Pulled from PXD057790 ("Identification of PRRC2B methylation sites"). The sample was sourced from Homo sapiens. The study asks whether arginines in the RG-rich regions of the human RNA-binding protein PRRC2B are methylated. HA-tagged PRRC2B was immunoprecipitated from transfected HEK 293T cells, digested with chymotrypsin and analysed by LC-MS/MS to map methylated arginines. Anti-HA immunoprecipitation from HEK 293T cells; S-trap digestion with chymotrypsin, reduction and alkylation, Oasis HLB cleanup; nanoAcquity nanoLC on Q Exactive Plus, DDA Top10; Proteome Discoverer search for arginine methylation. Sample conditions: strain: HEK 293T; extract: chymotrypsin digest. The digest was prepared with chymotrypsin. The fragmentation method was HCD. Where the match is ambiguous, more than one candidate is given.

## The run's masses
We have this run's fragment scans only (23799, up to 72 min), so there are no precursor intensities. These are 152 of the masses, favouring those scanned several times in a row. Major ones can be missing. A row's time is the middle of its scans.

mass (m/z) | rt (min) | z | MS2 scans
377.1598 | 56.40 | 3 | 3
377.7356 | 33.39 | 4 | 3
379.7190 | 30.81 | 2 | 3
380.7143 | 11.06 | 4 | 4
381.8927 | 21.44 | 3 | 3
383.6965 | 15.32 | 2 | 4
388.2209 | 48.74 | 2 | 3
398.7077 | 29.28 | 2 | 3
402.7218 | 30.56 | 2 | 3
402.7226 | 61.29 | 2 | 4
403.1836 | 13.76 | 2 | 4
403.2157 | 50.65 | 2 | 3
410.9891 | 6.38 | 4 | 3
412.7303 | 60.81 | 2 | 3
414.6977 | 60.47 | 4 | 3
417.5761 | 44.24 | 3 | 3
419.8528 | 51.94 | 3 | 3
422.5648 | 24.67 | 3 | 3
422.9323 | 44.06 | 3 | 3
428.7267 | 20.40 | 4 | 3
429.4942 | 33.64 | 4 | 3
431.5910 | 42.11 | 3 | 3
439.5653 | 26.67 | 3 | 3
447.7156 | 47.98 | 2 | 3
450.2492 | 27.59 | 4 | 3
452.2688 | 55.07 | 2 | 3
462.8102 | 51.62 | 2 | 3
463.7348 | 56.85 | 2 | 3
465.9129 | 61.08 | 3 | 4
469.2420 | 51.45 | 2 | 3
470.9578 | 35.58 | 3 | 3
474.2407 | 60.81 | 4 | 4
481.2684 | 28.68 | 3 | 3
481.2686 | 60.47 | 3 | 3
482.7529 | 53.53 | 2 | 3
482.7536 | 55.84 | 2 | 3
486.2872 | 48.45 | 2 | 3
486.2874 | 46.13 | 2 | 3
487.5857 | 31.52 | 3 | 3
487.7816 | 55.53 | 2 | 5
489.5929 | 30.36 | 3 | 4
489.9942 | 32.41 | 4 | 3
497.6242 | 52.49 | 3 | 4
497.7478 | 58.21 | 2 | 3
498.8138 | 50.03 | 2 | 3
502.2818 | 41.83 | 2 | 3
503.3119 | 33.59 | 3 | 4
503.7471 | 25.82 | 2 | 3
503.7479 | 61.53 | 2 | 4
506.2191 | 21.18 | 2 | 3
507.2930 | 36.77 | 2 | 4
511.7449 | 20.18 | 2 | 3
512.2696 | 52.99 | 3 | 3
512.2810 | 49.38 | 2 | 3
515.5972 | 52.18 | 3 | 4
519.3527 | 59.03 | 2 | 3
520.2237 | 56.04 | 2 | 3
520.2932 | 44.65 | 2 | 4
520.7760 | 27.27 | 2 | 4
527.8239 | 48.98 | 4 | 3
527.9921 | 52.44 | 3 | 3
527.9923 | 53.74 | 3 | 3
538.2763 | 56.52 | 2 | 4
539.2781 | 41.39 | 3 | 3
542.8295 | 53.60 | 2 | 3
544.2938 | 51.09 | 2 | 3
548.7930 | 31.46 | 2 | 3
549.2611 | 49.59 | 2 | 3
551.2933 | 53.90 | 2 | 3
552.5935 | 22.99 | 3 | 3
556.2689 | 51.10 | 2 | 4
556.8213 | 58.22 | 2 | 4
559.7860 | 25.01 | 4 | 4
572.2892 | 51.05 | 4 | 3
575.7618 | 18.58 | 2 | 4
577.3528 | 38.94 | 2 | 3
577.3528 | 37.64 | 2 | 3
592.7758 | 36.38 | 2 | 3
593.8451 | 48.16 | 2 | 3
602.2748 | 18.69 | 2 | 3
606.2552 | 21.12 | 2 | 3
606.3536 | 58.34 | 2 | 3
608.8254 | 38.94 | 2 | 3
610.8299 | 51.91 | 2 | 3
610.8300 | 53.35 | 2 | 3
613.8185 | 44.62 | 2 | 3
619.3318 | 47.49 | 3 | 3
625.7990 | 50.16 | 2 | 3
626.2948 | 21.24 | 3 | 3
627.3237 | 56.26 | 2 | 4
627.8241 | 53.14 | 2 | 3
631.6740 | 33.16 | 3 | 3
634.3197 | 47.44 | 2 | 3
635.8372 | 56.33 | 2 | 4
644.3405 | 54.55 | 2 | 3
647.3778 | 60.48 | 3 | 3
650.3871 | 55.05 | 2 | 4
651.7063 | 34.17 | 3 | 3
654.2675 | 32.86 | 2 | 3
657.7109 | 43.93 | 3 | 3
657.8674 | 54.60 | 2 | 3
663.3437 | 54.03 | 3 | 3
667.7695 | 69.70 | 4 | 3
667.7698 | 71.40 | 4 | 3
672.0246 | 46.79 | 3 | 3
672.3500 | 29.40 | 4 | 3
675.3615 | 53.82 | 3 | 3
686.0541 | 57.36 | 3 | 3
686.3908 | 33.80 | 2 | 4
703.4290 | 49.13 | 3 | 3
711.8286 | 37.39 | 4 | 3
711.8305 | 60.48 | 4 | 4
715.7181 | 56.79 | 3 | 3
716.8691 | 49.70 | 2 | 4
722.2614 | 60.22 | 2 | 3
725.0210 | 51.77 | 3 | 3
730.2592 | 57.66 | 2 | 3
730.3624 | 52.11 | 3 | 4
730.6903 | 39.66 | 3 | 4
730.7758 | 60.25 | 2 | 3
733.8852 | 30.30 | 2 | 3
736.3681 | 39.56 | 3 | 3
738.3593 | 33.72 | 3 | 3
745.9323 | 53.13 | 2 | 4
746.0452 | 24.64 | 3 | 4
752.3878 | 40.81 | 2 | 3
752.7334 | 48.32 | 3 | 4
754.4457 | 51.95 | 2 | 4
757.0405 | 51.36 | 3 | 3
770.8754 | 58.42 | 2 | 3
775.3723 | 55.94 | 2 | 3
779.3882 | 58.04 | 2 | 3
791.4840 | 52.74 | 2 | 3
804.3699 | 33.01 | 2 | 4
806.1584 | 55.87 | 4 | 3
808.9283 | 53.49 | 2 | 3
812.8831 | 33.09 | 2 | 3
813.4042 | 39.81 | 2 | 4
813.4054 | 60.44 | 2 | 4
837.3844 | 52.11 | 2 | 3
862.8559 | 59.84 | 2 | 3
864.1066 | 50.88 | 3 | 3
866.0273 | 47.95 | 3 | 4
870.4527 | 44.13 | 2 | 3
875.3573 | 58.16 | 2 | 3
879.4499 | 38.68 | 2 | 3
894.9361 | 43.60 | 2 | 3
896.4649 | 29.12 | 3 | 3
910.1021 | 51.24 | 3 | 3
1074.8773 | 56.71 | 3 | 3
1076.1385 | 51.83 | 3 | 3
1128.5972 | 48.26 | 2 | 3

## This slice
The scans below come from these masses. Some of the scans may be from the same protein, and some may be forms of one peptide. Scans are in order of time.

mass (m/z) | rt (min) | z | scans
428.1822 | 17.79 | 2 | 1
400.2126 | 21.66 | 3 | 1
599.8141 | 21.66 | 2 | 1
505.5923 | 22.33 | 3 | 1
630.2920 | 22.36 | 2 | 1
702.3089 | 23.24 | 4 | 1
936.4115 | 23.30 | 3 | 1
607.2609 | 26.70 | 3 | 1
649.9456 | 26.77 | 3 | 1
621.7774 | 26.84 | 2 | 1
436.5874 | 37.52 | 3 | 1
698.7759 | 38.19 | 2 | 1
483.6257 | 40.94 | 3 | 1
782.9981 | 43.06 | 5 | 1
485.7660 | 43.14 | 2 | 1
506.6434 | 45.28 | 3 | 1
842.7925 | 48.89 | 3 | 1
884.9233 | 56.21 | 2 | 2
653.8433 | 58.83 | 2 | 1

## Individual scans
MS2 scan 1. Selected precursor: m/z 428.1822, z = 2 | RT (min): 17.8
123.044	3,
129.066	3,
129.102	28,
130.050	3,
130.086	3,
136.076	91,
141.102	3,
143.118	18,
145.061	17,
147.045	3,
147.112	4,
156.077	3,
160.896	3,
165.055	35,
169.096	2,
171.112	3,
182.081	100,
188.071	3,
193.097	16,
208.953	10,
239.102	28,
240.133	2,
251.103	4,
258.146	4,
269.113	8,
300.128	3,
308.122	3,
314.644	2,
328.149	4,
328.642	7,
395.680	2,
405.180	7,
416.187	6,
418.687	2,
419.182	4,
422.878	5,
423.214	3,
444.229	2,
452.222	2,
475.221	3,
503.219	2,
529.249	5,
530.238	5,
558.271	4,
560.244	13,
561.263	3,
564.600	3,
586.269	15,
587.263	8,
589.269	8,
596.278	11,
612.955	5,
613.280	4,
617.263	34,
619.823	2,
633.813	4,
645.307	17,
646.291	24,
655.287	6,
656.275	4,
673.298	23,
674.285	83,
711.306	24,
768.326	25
Peak identities: 136.076: Imm-Y, 145.061: b2, 182.081: y1, 239.102: y2, 300.128: b7-H2O²⁺, 328.642: b8-H2O²⁺, 416.187: b4, 419.182: parent-H2O²⁺, 503.219: b5, 560.244: b6, 589.269: a7, 596.278: y6, 617.263: b7, 646.291: a8, 656.275: b8-H2O, 674.285: b8, 711.306: y7, 768.326: y8
Candidates:
  SGDRSGGGY [99%]
From: TATA-binding protein-associated factor 2N (TAF15, Q92804)

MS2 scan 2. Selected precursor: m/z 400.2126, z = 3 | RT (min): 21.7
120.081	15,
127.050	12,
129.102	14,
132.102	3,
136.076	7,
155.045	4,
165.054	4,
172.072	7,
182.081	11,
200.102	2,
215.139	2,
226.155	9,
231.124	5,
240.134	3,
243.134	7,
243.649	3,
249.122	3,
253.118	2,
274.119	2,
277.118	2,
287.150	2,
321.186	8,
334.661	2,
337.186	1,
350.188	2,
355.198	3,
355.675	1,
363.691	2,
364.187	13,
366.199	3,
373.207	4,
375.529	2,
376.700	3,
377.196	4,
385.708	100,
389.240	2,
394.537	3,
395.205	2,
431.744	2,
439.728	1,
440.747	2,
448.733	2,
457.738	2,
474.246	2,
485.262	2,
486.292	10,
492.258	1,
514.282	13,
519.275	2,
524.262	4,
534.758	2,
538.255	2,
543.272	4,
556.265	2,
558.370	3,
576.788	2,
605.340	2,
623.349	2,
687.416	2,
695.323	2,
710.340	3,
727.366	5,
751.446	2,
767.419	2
Peak identities: 120.081: Imm-F, 132.102: y1, 155.045: b2-NH3, 172.072: b2, 243.134: y2-H2O, 243.649: y4²⁺, 337.186: int. PKE-H2O, 355.198: int. PKE, 389.240: y3, 394.537: parent-NH3³⁺, 395.205: int. EKH, 431.744: y7-H2O²⁺, 440.747: y7²⁺, 486.292: y4, 492.258: int. EKHP, 514.282: y8²⁺, 605.340: y5-H2O, 623.349: y5, 695.323: b6-H2O, 751.446: y6
Candidates:
  GNFEKHPKEL [99%]
From: Large ribosomal subunit protein mL51 (MRPL51, Q4U2R6)

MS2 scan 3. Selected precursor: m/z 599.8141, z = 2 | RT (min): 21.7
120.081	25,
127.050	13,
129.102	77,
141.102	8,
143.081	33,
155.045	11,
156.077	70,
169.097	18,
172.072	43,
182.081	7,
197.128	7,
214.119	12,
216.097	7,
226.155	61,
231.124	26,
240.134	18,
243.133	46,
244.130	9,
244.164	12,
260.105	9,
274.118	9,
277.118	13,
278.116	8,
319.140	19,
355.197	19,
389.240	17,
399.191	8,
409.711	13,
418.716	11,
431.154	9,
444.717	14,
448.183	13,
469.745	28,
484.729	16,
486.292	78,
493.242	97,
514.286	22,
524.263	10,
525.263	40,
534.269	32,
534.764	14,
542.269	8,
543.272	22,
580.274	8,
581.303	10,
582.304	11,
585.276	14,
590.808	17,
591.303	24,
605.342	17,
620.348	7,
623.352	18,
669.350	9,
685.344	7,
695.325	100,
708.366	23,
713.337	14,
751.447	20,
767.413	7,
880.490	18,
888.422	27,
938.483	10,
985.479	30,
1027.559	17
The same neutral mass as scan 2, in a different charge state and at about the same time. The peaks in common include scan 2's b2, y3, y4, y5, y6 and y8²⁺.
Peak identities: 120.081: Imm-F, 155.045: b2-NH3, 172.072: b2, 226.155: int. PK, 243.133: y2-H2O, 277.118: int. FE, 319.140: b3, 355.197: int. PKE, 389.240: y3, 431.154: b4-NH3, 448.183: b4, 469.745: b8²⁺, 486.292: y4, 514.286: y8²⁺, 525.263: b9-H2O²⁺, 534.269: b9²⁺, 542.269: int. FEKH, 590.808: parent-H2O²⁺, 591.303: parent-NH3²⁺, 605.342: y5-H2O, 623.352: y5, 685.344: a6, 695.325: b6-H2O, 713.337: b6, 751.447: y6, 880.490: y7, 938.483: b8, 1027.559: y8
Candidates:
  GNFEKHPKEL [99%]
From: Large ribosomal subunit protein mL51 (MRPL51, Q4U2R6)

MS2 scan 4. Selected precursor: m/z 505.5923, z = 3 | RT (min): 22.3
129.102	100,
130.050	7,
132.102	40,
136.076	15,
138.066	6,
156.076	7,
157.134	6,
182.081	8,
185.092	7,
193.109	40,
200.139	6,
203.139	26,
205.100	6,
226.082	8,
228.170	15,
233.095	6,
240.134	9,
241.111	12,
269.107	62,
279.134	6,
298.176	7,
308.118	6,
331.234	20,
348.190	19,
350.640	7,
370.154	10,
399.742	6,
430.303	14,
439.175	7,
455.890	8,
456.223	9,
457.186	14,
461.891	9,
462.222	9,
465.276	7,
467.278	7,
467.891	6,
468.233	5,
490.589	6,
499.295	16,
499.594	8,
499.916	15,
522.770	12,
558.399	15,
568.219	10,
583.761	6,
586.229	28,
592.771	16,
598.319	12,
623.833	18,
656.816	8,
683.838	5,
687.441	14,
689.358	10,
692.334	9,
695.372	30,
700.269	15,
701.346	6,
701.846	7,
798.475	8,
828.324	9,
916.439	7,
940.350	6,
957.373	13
Peak identities: 132.102: y1, 200.139: int. KA, 203.139: y2, 205.100: int. MT-CO, 228.170: int. KV, 233.095: int. MT, 241.111: a2, 269.107: b2, 331.234: y3, 350.640: b6²⁺, 370.154: b3, 399.742: y7-NH3²⁺, 430.303: y4, 439.175: b4-H2O, 457.186: b4, 465.276: y8²⁺, 499.594: parent-H2O³⁺, 499.916: parent-NH3³⁺, 558.399: y5, 568.219: b5-H2O, 583.761: b10-H2O²⁺, 586.229: b5, 592.771: b10²⁺, 623.833: y11²⁺, 656.816: b11²⁺, 687.441: y6, 689.358: y12²⁺, 692.334: b12²⁺, 700.269: b6, 798.475: y7-NH3, 828.324: b7, 940.350: b8-NH3, 957.373: b8
Candidates:
  HMTSENQEKVKAL [99%]
From: Putative ATP-dependent RNA helicase DHX57 (DHX57, Q6P158)

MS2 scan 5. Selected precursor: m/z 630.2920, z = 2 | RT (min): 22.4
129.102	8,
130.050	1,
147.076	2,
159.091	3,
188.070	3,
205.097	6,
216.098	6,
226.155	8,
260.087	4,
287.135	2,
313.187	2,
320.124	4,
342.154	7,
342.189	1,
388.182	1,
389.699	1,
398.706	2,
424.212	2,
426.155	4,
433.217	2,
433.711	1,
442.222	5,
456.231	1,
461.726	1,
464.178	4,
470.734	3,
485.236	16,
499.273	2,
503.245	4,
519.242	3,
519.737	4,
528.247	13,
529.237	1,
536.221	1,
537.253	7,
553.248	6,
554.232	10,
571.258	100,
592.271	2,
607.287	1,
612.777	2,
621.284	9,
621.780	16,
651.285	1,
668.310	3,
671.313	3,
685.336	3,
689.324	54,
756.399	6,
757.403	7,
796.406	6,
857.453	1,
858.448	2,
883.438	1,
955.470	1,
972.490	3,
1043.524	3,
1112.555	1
Peak identities: 159.091: Imm-W, 205.097: y1, 226.155: int. PK, 260.087: int. SGD, 313.187: int. PKS, 320.124: y2, 342.189: b3, 388.182: int. KSGD, 389.699: b8-H2O²⁺, 398.706: b8²⁺, 433.217: b9-H2O²⁺, 433.711: b9-NH3²⁺, 442.222: b9²⁺, 456.231: b5, 461.726: b10-H2O²⁺, 464.178: y4, 470.734: b10²⁺, 485.236: int. PKSGD, 519.242: b11-H2O²⁺, 519.737: b11-NH3²⁺, 528.247: b11²⁺, 529.237: y10-NH3²⁺, 553.248: b6-H2O, 554.232: b6-NH3, 571.258: b6, 592.271: y5, 621.284: parent-H2O²⁺, 621.780: parent-NH3²⁺, 651.285: b7-NH3, 668.310: b7, 671.313: y6-H2O, 689.324: y6, 796.406: b8, 883.438: b9
Candidates:
  QGRGGDPKSGDW [99%]
From: TATA-binding protein-associated factor 2N (TAF15, Q92804)

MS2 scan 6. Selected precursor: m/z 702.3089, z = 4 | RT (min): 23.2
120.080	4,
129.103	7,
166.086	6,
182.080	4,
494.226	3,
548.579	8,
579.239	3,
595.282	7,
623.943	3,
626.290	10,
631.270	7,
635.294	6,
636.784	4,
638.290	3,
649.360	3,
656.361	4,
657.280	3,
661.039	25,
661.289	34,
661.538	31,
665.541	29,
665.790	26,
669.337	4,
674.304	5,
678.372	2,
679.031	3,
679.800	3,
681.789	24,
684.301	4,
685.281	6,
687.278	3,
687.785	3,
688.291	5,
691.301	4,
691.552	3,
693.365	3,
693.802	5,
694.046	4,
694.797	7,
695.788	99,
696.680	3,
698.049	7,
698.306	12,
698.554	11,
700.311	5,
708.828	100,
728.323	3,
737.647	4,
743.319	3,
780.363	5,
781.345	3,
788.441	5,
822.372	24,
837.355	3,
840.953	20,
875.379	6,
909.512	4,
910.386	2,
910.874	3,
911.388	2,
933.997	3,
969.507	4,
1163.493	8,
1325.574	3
Peak identities: 120.080: Imm-F, 166.086: y1, 494.226: b8²⁺, 548.579: b13³⁺, 579.239: y6, 595.282: int. PRPED, 623.943: b15³⁺, 631.270: b10²⁺, 687.278: b11-NH3²⁺, 687.785: b11-NH3²⁺+i, 688.291: b11-NH3²⁺+2i, 691.301: b17³⁺, 695.788: b11²⁺, 698.049: parent-NH3⁴⁺, 698.306: parent-NH3⁴⁺+i, 698.554: parent-NH3⁴⁺+2i, 700.311: y13-NH3²⁺, 708.828: y13²⁺, 728.323: b6-NH3, 822.372: y8, 910.386: y16²⁺, 1163.493: y11
Candidates:
  ARRNSC(+57.02)NQC(+57.02)NEPRPEDSRPSGGDF [90%]
From: TATA-binding protein-associated factor 2N (TAF15, Q92804)

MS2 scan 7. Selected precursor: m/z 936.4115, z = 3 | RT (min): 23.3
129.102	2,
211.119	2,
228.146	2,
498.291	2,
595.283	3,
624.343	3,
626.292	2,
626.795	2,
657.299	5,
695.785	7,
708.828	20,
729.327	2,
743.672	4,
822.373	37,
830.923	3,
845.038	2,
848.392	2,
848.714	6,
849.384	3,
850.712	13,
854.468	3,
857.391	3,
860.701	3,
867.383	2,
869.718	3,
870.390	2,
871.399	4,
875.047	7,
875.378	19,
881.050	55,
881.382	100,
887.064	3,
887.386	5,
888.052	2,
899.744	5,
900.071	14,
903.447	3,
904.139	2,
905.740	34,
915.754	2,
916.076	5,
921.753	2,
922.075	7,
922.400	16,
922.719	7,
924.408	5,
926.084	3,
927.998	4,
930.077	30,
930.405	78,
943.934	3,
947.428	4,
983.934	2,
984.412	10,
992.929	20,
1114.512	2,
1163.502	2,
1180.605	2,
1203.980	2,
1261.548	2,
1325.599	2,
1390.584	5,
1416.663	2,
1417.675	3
Peak identities: 211.119: b2-NH3, 228.146: b2, 498.291: b4, 595.283: int. PRPED, 695.785: b11²⁺, 708.828: y13²⁺, 822.373: y8, 930.077: parent-H2O³⁺, 930.405: parent-NH3³⁺, 983.934: b16-H2O²⁺, 984.412: b16-NH3²⁺, 992.929: b16²⁺, 1114.512: b18²⁺, 1163.502: y11, 1261.548: b10, 1390.584: b11, 1416.663: y13, 1417.675: y13+i
Candidates:
  ARRNSC(+57.02)NQC(+57.02)NEPRPEDSRPSGGDF picked at isotope +1 [90%]
From: TATA-binding protein-associated factor 2N (TAF15, Q92804)

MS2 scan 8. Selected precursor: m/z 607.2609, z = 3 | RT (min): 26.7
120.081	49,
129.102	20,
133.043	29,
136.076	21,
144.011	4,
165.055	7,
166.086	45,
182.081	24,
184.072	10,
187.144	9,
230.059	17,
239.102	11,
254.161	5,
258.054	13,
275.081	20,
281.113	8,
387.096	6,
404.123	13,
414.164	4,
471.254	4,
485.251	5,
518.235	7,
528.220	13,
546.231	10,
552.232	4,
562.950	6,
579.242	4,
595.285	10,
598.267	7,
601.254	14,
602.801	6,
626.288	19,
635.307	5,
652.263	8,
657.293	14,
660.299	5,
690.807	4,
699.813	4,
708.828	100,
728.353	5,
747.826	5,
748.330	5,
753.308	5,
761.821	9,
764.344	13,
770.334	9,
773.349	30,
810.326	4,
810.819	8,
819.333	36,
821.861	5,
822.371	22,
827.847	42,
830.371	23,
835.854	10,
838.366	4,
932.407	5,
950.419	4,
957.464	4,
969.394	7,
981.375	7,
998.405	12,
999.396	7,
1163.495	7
Compared with scan 6, this peptide measures about 986.45 Da lighter. Recurring here: that scan's y1, y6, y8, y11 and y13²⁺.
Peak identities: 120.081: Imm-F, 133.043: a1, 166.086: y1, 254.161: int. PR, 258.054: b2-NH3, 275.081: b2, 281.113: y2, 387.096: b3-NH3, 404.123: b3, 414.164: int. PSGGD, 579.242: y6, 595.285: int. PRPED, 601.254: parent-H2O³⁺, 660.299: y12²⁺, 708.828: y13²⁺, 761.821: b14-NH3²⁺, 764.344: y14-H2O²⁺, 770.334: b14²⁺, 773.349: y14²⁺, 819.333: b15-NH3²⁺, 821.861: y15-NH3²⁺, 822.371: y8, 827.847: b15²⁺, 830.371: y15²⁺, 981.375: b8-NH3, 998.405: b8, 1163.495: y11
Candidates:
  C(+57.02)NEPRPEDSRPSGGDF [99%]
From: TATA-binding protein-associated factor 2N (TAF15, Q92804)

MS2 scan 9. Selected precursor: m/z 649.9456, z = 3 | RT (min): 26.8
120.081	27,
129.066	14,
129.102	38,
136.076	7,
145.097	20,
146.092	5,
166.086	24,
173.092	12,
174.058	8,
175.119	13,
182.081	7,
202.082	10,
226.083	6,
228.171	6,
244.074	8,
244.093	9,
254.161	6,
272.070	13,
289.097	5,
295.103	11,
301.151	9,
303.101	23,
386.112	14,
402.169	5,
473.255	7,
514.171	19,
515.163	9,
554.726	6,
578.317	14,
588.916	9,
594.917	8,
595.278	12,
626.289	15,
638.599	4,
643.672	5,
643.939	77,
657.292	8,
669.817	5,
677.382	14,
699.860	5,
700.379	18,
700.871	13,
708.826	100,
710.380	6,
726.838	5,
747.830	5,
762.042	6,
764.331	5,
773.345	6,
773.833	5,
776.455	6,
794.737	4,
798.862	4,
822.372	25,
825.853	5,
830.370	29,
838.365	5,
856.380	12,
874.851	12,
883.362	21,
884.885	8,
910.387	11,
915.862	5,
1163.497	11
Against scan 8, the neutral mass is about 128.05 Da heavier. Recurring here: scan 8's y1, y8, y11, y13²⁺, y14²⁺ and y15²⁺.
Peak identities: 120.081: Imm-F, 166.086: y1, 202.082: int. SGG, 226.083: int. NE-H2O, 244.093: int. NE, 254.161: int. PR, 272.070: b2-NH3, 289.097: b2, 386.112: b3-NH3, 514.171: b4-H2O, 554.726: b9-H2O²⁺, 643.939: parent-H2O³⁺, 708.826: y13²⁺, 773.345: y14²⁺, 822.372: y8, 825.853: b15-NH3²⁺, 830.370: y15²⁺, 883.362: b16-NH3²⁺, 910.387: y16²⁺, 1163.497: y11
Candidates:
  QC(+57.02)NEPRPEDSRPSGGDF [90%]
From: TATA-binding protein-associated factor 2N (TAF15, Q92804)

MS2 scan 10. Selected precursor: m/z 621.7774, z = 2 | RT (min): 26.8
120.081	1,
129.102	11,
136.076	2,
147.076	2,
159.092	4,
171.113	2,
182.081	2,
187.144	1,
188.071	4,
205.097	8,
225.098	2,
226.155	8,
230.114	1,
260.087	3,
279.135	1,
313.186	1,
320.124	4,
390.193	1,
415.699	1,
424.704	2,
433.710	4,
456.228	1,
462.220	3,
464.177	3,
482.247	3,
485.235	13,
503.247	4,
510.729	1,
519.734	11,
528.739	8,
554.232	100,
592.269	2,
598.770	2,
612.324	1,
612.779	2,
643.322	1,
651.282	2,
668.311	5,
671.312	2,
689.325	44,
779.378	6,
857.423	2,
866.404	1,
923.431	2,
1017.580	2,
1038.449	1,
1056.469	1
Relative to scan 5, the neutral mass is about 17.03 Da lighter. Recurring here: that scan's y1, y2, y4, y5 and y6. Moved by the same mass, divided by the ion's charge: that scan's b6 to 554.232, b7 to 651.282, b8 to 779.378, b8²⁺ to 390.193, b9 to 866.404.
Peak identities: 159.092: Imm-W, 205.097: y1, 226.155: int. PK, 260.087: int. SGD, 313.186: int. PKS, 320.124: y2, 390.193: b8²⁺, 424.704: b9-H2O²⁺, 433.710: b9²⁺, 462.220: b10²⁺, 464.177: y4, 485.235: int. PKSGD, 510.729: b11-H2O²⁺, 519.734: b11²⁺, 554.232: b6, 592.269: y5, 612.779: parent-H2O²⁺, 651.282: b7, 671.312: y6-H2O, 689.325: y6, 779.378: b8, 866.404: b9, 923.431: b10, 1038.449: b11
Candidates:
  (-17.03)-QGRGGDPKSGDW [99%]
From: TATA-binding protein-associated factor 2N (TAF15, Q92804)

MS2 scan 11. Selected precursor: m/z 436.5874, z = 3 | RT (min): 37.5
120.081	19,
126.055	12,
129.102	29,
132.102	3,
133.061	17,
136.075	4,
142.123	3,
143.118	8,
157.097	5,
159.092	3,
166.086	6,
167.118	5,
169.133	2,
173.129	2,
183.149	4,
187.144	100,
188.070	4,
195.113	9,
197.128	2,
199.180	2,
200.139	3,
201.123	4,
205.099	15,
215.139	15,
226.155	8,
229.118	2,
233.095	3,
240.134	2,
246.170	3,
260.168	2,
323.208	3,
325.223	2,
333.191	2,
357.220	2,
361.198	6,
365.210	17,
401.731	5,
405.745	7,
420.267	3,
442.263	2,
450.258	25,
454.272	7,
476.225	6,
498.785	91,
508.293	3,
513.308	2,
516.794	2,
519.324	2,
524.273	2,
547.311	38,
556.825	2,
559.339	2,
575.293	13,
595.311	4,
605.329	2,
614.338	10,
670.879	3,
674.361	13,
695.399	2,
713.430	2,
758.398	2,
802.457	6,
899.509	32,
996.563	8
Peak identities: 159.092: Imm-W, 167.118: int. PP-CO, 187.144: a2, 195.113: int. PP, 197.128: b2-H2O, 205.099: y1, 215.139: b2, 226.155: int. PK, 323.208: int. PPK, 325.223: int. PKV, 361.198: y2, 365.210: y9³⁺, 401.731: y6²⁺, 442.263: int. KVVD, 450.258: y7²⁺, 476.225: y3, 498.785: y8²⁺, 547.311: y9²⁺, 575.293: y4, 674.361: y5, 802.457: y6, 899.509: y7, 996.563: y8
Candidates:
  TLPPPKVVDRW [99%]
From: Large ribosomal subunit protein mL51 (MRPL51, Q4U2R6)

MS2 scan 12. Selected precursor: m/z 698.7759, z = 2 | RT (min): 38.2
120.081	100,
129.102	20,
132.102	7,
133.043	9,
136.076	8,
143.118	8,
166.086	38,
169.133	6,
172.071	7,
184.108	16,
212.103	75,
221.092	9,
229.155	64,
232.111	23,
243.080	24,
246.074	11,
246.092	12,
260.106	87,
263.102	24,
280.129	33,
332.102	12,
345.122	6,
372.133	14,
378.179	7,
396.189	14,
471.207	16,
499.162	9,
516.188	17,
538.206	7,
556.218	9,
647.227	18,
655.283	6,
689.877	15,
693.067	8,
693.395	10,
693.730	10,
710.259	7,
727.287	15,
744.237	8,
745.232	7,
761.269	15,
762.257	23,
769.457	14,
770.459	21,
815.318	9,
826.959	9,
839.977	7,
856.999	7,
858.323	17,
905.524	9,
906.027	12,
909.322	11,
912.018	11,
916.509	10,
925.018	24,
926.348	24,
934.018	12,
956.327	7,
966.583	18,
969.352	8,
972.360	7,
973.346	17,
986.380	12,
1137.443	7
Peak identities: 120.081: Imm-F, 133.043: Imm-C(cam), 166.086: y1, 232.111: a2, 260.106: b2, 263.102: y2-NH3, 280.129: y2, 332.102: int. C(+57.02)GN, 345.122: int. PSC(+57.02), 372.133: int. C(+57.02)PN, 396.189: int. PNPS, 471.207: b4, 516.188: int. PSC(+57.02)GN, 556.218: int. PNPSC(+57.02), 647.227: int. PSC(+57.02)GNM, 655.283: b6, 815.318: b7, 909.322: y8-NH3, 926.348: y8, 969.352: b9-NH3, 986.380: b9, 1137.443: y10
Candidates:
  VC(+57.02)PNPSC(+57.02)GNMNF [99%]
From: TATA-binding protein-associated factor 2N (TAF15, Q92804)

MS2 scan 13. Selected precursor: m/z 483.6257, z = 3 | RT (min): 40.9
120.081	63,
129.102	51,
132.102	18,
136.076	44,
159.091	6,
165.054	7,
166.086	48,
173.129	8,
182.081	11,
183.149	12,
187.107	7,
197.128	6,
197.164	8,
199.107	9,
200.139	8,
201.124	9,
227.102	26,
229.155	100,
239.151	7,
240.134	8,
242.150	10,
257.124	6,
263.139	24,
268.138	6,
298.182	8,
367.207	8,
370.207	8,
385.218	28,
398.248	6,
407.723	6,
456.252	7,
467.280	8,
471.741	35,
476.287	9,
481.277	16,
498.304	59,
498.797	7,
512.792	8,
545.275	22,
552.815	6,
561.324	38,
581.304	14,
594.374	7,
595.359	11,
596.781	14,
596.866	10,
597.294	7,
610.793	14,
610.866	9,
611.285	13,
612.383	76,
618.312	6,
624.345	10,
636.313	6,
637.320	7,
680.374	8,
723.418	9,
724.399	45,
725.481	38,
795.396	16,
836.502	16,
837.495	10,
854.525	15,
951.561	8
Peak identities: 120.081: b2-H2O²⁺, 132.102: y1, 197.128: int. VP, 199.107: int. PE-CO, 227.102: int. PE, 229.155: y2, 239.151: b2-H2O, 240.134: b2-NH3, 242.150: int. QL, 257.124: int. QQ, 298.182: b5²⁺, 367.207: b3-H2O, 370.207: int. QQL, 385.218: b3, 398.248: int. IQR, 467.280: y8-H2O²⁺, 476.287: y8²⁺, 481.277: b4-NH3, 498.304: b4, 552.815: b9-NH3²⁺, 561.324: b9²⁺, 595.359: b5, 596.866: y10²⁺, 610.866: b10²⁺, 612.383: y5, 624.345: int. PEIQR, 723.418: int. PEIQRV, 724.399: b6, 725.481: y6, 836.502: y7-H2O, 837.495: b7, 854.525: y7, 951.561: y8
Candidates:
  KQQLPEIQRVPL [99%]
From: Putative ATP-dependent RNA helicase DHX57 (DHX57, Q6P158)

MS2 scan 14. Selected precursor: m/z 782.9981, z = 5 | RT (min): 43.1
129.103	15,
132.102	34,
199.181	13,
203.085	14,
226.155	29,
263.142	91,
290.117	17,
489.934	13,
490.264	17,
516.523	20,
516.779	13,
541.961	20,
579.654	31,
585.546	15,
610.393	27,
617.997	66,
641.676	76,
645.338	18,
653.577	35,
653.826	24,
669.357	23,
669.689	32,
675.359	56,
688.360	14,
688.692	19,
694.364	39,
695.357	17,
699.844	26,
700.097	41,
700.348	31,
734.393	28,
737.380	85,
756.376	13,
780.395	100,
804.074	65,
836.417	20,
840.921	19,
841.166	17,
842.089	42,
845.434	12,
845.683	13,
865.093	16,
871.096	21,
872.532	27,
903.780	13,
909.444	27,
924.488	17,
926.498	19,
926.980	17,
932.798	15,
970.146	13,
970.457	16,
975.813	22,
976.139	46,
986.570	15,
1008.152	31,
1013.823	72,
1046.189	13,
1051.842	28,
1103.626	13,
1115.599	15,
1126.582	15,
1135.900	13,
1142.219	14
Peak identities: 132.102: y1, 203.085: int. AM, 226.155: int. PK, 263.142: y2, 290.117: int. SAM, 489.934: b13³⁺, 541.961: b15³⁺, 579.654: b16³⁺, 610.393: int. PKLISA, 617.997: b17³⁺, 641.676: b18³⁺, 675.359: b19³⁺, 694.364: y13²⁺, 734.393: b13²⁺, 737.380: b21³⁺, 780.395: b22³⁺, 804.074: b23³⁺, 842.089: b24³⁺, 871.096: b25³⁺, 872.532: y8, 926.498: b17²⁺, 932.798: b27³⁺, 975.813: b28³⁺, 976.139: b28³⁺+i, 986.570: y9, 1013.823: b29³⁺, 1115.599: y10
Candidates:
  RAREIEKRAQGGDGVLDATGEEANSNAENPKLISAML [98%]
From: Putative ATP-dependent RNA helicase DHX57 (DHX57, Q6P158)

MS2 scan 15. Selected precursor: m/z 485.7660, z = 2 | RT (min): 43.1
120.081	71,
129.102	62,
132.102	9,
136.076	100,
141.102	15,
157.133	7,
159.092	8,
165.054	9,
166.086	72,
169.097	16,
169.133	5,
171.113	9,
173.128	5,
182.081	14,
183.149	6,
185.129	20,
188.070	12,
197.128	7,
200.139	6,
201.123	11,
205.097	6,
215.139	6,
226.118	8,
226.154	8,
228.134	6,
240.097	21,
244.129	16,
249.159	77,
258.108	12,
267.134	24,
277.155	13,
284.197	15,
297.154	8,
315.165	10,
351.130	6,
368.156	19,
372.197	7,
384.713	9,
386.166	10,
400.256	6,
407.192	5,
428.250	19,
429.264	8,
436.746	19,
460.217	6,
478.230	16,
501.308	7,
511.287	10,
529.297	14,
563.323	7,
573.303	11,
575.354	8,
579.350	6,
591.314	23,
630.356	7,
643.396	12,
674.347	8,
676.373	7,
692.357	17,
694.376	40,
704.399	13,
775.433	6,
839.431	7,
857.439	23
Peak identities: 120.081: Imm-F, 136.076: Imm-Y, 157.133: int. AL-CO, 166.086: y1, 185.129: int. AL, 197.128: int. LT-H2O, 200.139: int. KA, 215.139: int. LT, 244.129: int. DK, 249.159: a2, 267.134: y2, 277.155: b2, 315.165: int. DKA, 407.192: int. YDK, 428.250: int. DKAL, 478.230: int. YDKA, 573.303: b5-H2O, 579.350: y5, 591.314: b5, 694.376: y6, 704.399: b6, 839.431: y7-H2O, 857.439: y7
Candidates:
  LYDKALTF [99%]
From: Putative ATP-dependent RNA helicase DHX57 (DHX57, Q6P158)

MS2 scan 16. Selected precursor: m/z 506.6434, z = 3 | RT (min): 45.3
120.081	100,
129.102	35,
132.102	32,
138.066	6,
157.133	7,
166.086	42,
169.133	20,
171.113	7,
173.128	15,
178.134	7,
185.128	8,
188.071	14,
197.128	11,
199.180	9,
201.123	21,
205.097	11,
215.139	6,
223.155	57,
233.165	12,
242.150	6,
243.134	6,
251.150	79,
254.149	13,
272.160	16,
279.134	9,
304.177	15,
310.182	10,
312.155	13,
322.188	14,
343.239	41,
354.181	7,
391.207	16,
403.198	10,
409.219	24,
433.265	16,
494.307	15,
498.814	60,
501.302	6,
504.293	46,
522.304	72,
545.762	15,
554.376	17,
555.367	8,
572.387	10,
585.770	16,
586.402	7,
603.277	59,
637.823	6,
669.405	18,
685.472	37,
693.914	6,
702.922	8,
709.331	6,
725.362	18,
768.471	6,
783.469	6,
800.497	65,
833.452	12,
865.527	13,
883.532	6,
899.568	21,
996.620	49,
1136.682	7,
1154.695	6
Peak identities: 132.102: y1, 157.133: int. LA-CO, 169.133: int. PV-CO, 171.113: int. IG, 173.128: int. SL-CO, 185.128: int. LA, 197.128: int. PV, 201.123: int. SL, 223.155: a2, 251.150: b2, 254.149: int. LAS-H2O, 272.160: int. LAS, 304.177: b3-H2O, 310.182: b6²⁺, 312.155: int. PVD, 322.188: b3, 343.239: y6²⁺, 391.207: b4-H2O, 409.219: b4, 494.307: a5, 498.814: y9²⁺, 504.293: b5-H2O, 522.304: b5, 586.402: y5, 685.472: y6, 693.914: b13²⁺, 783.469: y7-NH3, 800.497: y7, 833.452: b8, 899.568: y8, 996.620: y9
Candidates:
  HLASLPVDVRIGKL [99%]
From: Putative ATP-dependent RNA helicase DHX57 (DHX57, Q6P158)

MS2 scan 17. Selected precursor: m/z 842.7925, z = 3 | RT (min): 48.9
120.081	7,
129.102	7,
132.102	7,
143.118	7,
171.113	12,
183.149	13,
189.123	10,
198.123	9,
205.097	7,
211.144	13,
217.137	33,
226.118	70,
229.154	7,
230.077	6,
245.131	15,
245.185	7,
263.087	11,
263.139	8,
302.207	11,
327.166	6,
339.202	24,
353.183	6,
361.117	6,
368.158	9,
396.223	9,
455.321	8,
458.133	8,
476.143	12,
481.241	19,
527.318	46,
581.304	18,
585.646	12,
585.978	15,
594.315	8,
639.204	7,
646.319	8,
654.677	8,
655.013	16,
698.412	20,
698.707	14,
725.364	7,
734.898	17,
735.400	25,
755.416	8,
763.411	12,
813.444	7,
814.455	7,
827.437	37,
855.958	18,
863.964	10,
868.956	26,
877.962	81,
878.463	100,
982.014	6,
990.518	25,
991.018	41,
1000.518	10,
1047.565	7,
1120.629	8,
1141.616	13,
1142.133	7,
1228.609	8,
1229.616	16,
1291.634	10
Peak identities: no assignments
Candidates: unknown

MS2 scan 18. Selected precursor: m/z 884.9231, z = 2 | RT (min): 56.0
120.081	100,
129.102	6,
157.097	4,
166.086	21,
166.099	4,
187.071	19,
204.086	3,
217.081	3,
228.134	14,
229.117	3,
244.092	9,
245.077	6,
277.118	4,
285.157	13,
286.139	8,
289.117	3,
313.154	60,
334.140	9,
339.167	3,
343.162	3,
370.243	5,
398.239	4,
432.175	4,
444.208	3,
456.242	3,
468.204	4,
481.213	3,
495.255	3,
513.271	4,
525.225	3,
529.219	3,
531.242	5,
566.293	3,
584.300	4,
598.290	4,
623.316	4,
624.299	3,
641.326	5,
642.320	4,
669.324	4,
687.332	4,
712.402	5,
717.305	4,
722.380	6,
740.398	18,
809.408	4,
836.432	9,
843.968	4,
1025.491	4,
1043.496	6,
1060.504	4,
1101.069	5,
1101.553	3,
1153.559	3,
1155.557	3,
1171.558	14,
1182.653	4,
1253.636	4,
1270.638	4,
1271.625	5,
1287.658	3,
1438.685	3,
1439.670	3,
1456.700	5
Peak identities: 120.081: Imm-F, 129.102: int. GV-CO, 157.097: int. GV, 166.086: y1, 187.071: int. GE, 217.081: int. TD, 228.134: b2, 244.092: int. DQ, 277.118: int. EF, 285.157: b3, 286.139: int. EGV, 313.154: y2, 334.140: int. GEF, 343.162: int. DQV, 370.243: a4, 398.239: b4, 432.175: int. STDQ, 444.208: int. TDQV, 481.213: y4-H2O, 566.293: b6-H2O, 584.300: b6, 598.290: y5, 623.316: b7-H2O, 624.299: b7-NH3, 641.326: b7, 712.402: a8, 722.380: b8-H2O, 740.398: b8, 809.408: b9-H2O, 1025.491: b11-H2O, 1043.496: b11, 1153.559: b12-H2O, 1171.558: b12, 1270.638: b13, 1438.685: b15-H2O, 1439.670: b15-NH3, 1456.700: b15
Candidates:
  VQGLGEGVSTDQVGEFF [99%]
From: TATA-binding protein-associated factor 2N (TAF15, Q92804)

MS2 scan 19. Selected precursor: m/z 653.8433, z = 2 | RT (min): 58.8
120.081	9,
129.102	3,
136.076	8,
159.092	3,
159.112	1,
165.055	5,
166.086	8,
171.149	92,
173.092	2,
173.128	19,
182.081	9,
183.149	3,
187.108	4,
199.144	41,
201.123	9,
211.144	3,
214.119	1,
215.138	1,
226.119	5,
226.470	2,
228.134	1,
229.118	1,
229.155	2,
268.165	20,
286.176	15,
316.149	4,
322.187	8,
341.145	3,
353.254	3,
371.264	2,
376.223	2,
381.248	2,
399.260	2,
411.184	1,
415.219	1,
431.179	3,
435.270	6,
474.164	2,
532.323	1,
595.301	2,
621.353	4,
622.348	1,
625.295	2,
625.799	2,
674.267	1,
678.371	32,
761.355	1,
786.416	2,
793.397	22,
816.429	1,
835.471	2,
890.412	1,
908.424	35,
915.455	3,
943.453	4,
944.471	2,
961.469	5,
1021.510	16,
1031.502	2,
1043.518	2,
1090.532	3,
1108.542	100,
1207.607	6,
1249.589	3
Peak identities: 120.081: Imm-F, 159.092: Imm-W, 159.112: int. VS-CO, 166.086: y1, 171.149: a2, 173.128: int. SL-CO, 187.108: int. VS, 199.144: b2, 201.123: int. SL, 229.118: int. LD, 268.165: b3-H2O, 286.176: b3, 316.149: int. SLD, 322.187: y2, 371.264: a4, 381.248: b4-H2O, 399.260: b4, 415.219: int. VSLD, 431.179: int. SLDD, 435.270: y3, 474.164: int. DDGW, 595.301: y10-H2O²⁺, 621.353: y4, 678.371: y5, 793.397: y6, 890.412: y7-H2O, 908.424: y7, 1021.510: y8, 1090.532: y9-H2O, 1108.542: y9, 1207.607: y10
Candidates:
  VVSLDDGWIRF [99%]
From: Putative ATP-dependent RNA helicase DHX57 (DHX57, Q6P158)

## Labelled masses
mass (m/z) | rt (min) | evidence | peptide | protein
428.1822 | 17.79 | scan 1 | SGDRSGGGY | TAF15
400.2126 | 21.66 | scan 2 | GNFEKHPKEL | MRPL51
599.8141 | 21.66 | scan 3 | GNFEKHPKEL | MRPL51
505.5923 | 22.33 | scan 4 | HMTSENQEKVKAL | DHX57
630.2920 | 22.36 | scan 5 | QGRGGDPKSGDW | TAF15
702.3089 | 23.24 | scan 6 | ARRNSC(+57.02)NQC(+57.02)NEPRPEDSRPSGGDF | TAF15
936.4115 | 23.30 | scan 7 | ARRNSC(+57.02)NQC(+57.02)NEPRPEDSRPSGGDF picked at isotope +1 | TAF15
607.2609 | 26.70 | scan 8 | C(+57.02)NEPRPEDSRPSGGDF | TAF15
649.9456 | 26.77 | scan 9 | QC(+57.02)NEPRPEDSRPSGGDF | TAF15
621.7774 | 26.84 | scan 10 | (-17.03)-QGRGGDPKSGDW | TAF15
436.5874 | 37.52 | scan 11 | TLPPPKVVDRW | MRPL51
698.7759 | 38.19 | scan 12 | VC(+57.02)PNPSC(+57.02)GNMNF | TAF15
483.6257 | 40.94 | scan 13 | KQQLPEIQRVPL | DHX57
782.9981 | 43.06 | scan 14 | RAREIEKRAQGGDGVLDATGEEANSNAENPKLISAML | DHX57
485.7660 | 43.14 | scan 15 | LYDKALTF | DHX57
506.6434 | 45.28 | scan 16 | HLASLPVDVRIGKL | DHX57
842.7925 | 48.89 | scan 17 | unassigned | -
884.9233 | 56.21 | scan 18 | VQGLGEGVSTDQVGEFF | TAF15
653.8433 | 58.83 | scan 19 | VVSLDDGWIRF | DHX57

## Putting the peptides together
- Scans 1, 5, 6, 7, 8, 9, 10, 12 and 18: 7 peptides of TATA-binding protein-associated factor 2N (TAF15, Q92804). These scans cover residues 238-254, 347-394 and 438-446 of its 592 residues.
- Scans 2, 3 and 11: 2 peptides of Large ribosomal subunit protein mL51 (MRPL51, Q4U2R6). These scans cover residues 37-47 and 64-73 of its 128 residues.
- Scans 4, 13, 14, 15, 16 and 19: 6 peptides of Putative ATP-dependent RNA helicase DHX57 (DHX57, Q6P158). These scans cover residues 102-114, 393-400, 988-999, 1058-1071, 1181-1217 and 1323-1333 of its 1386 residues.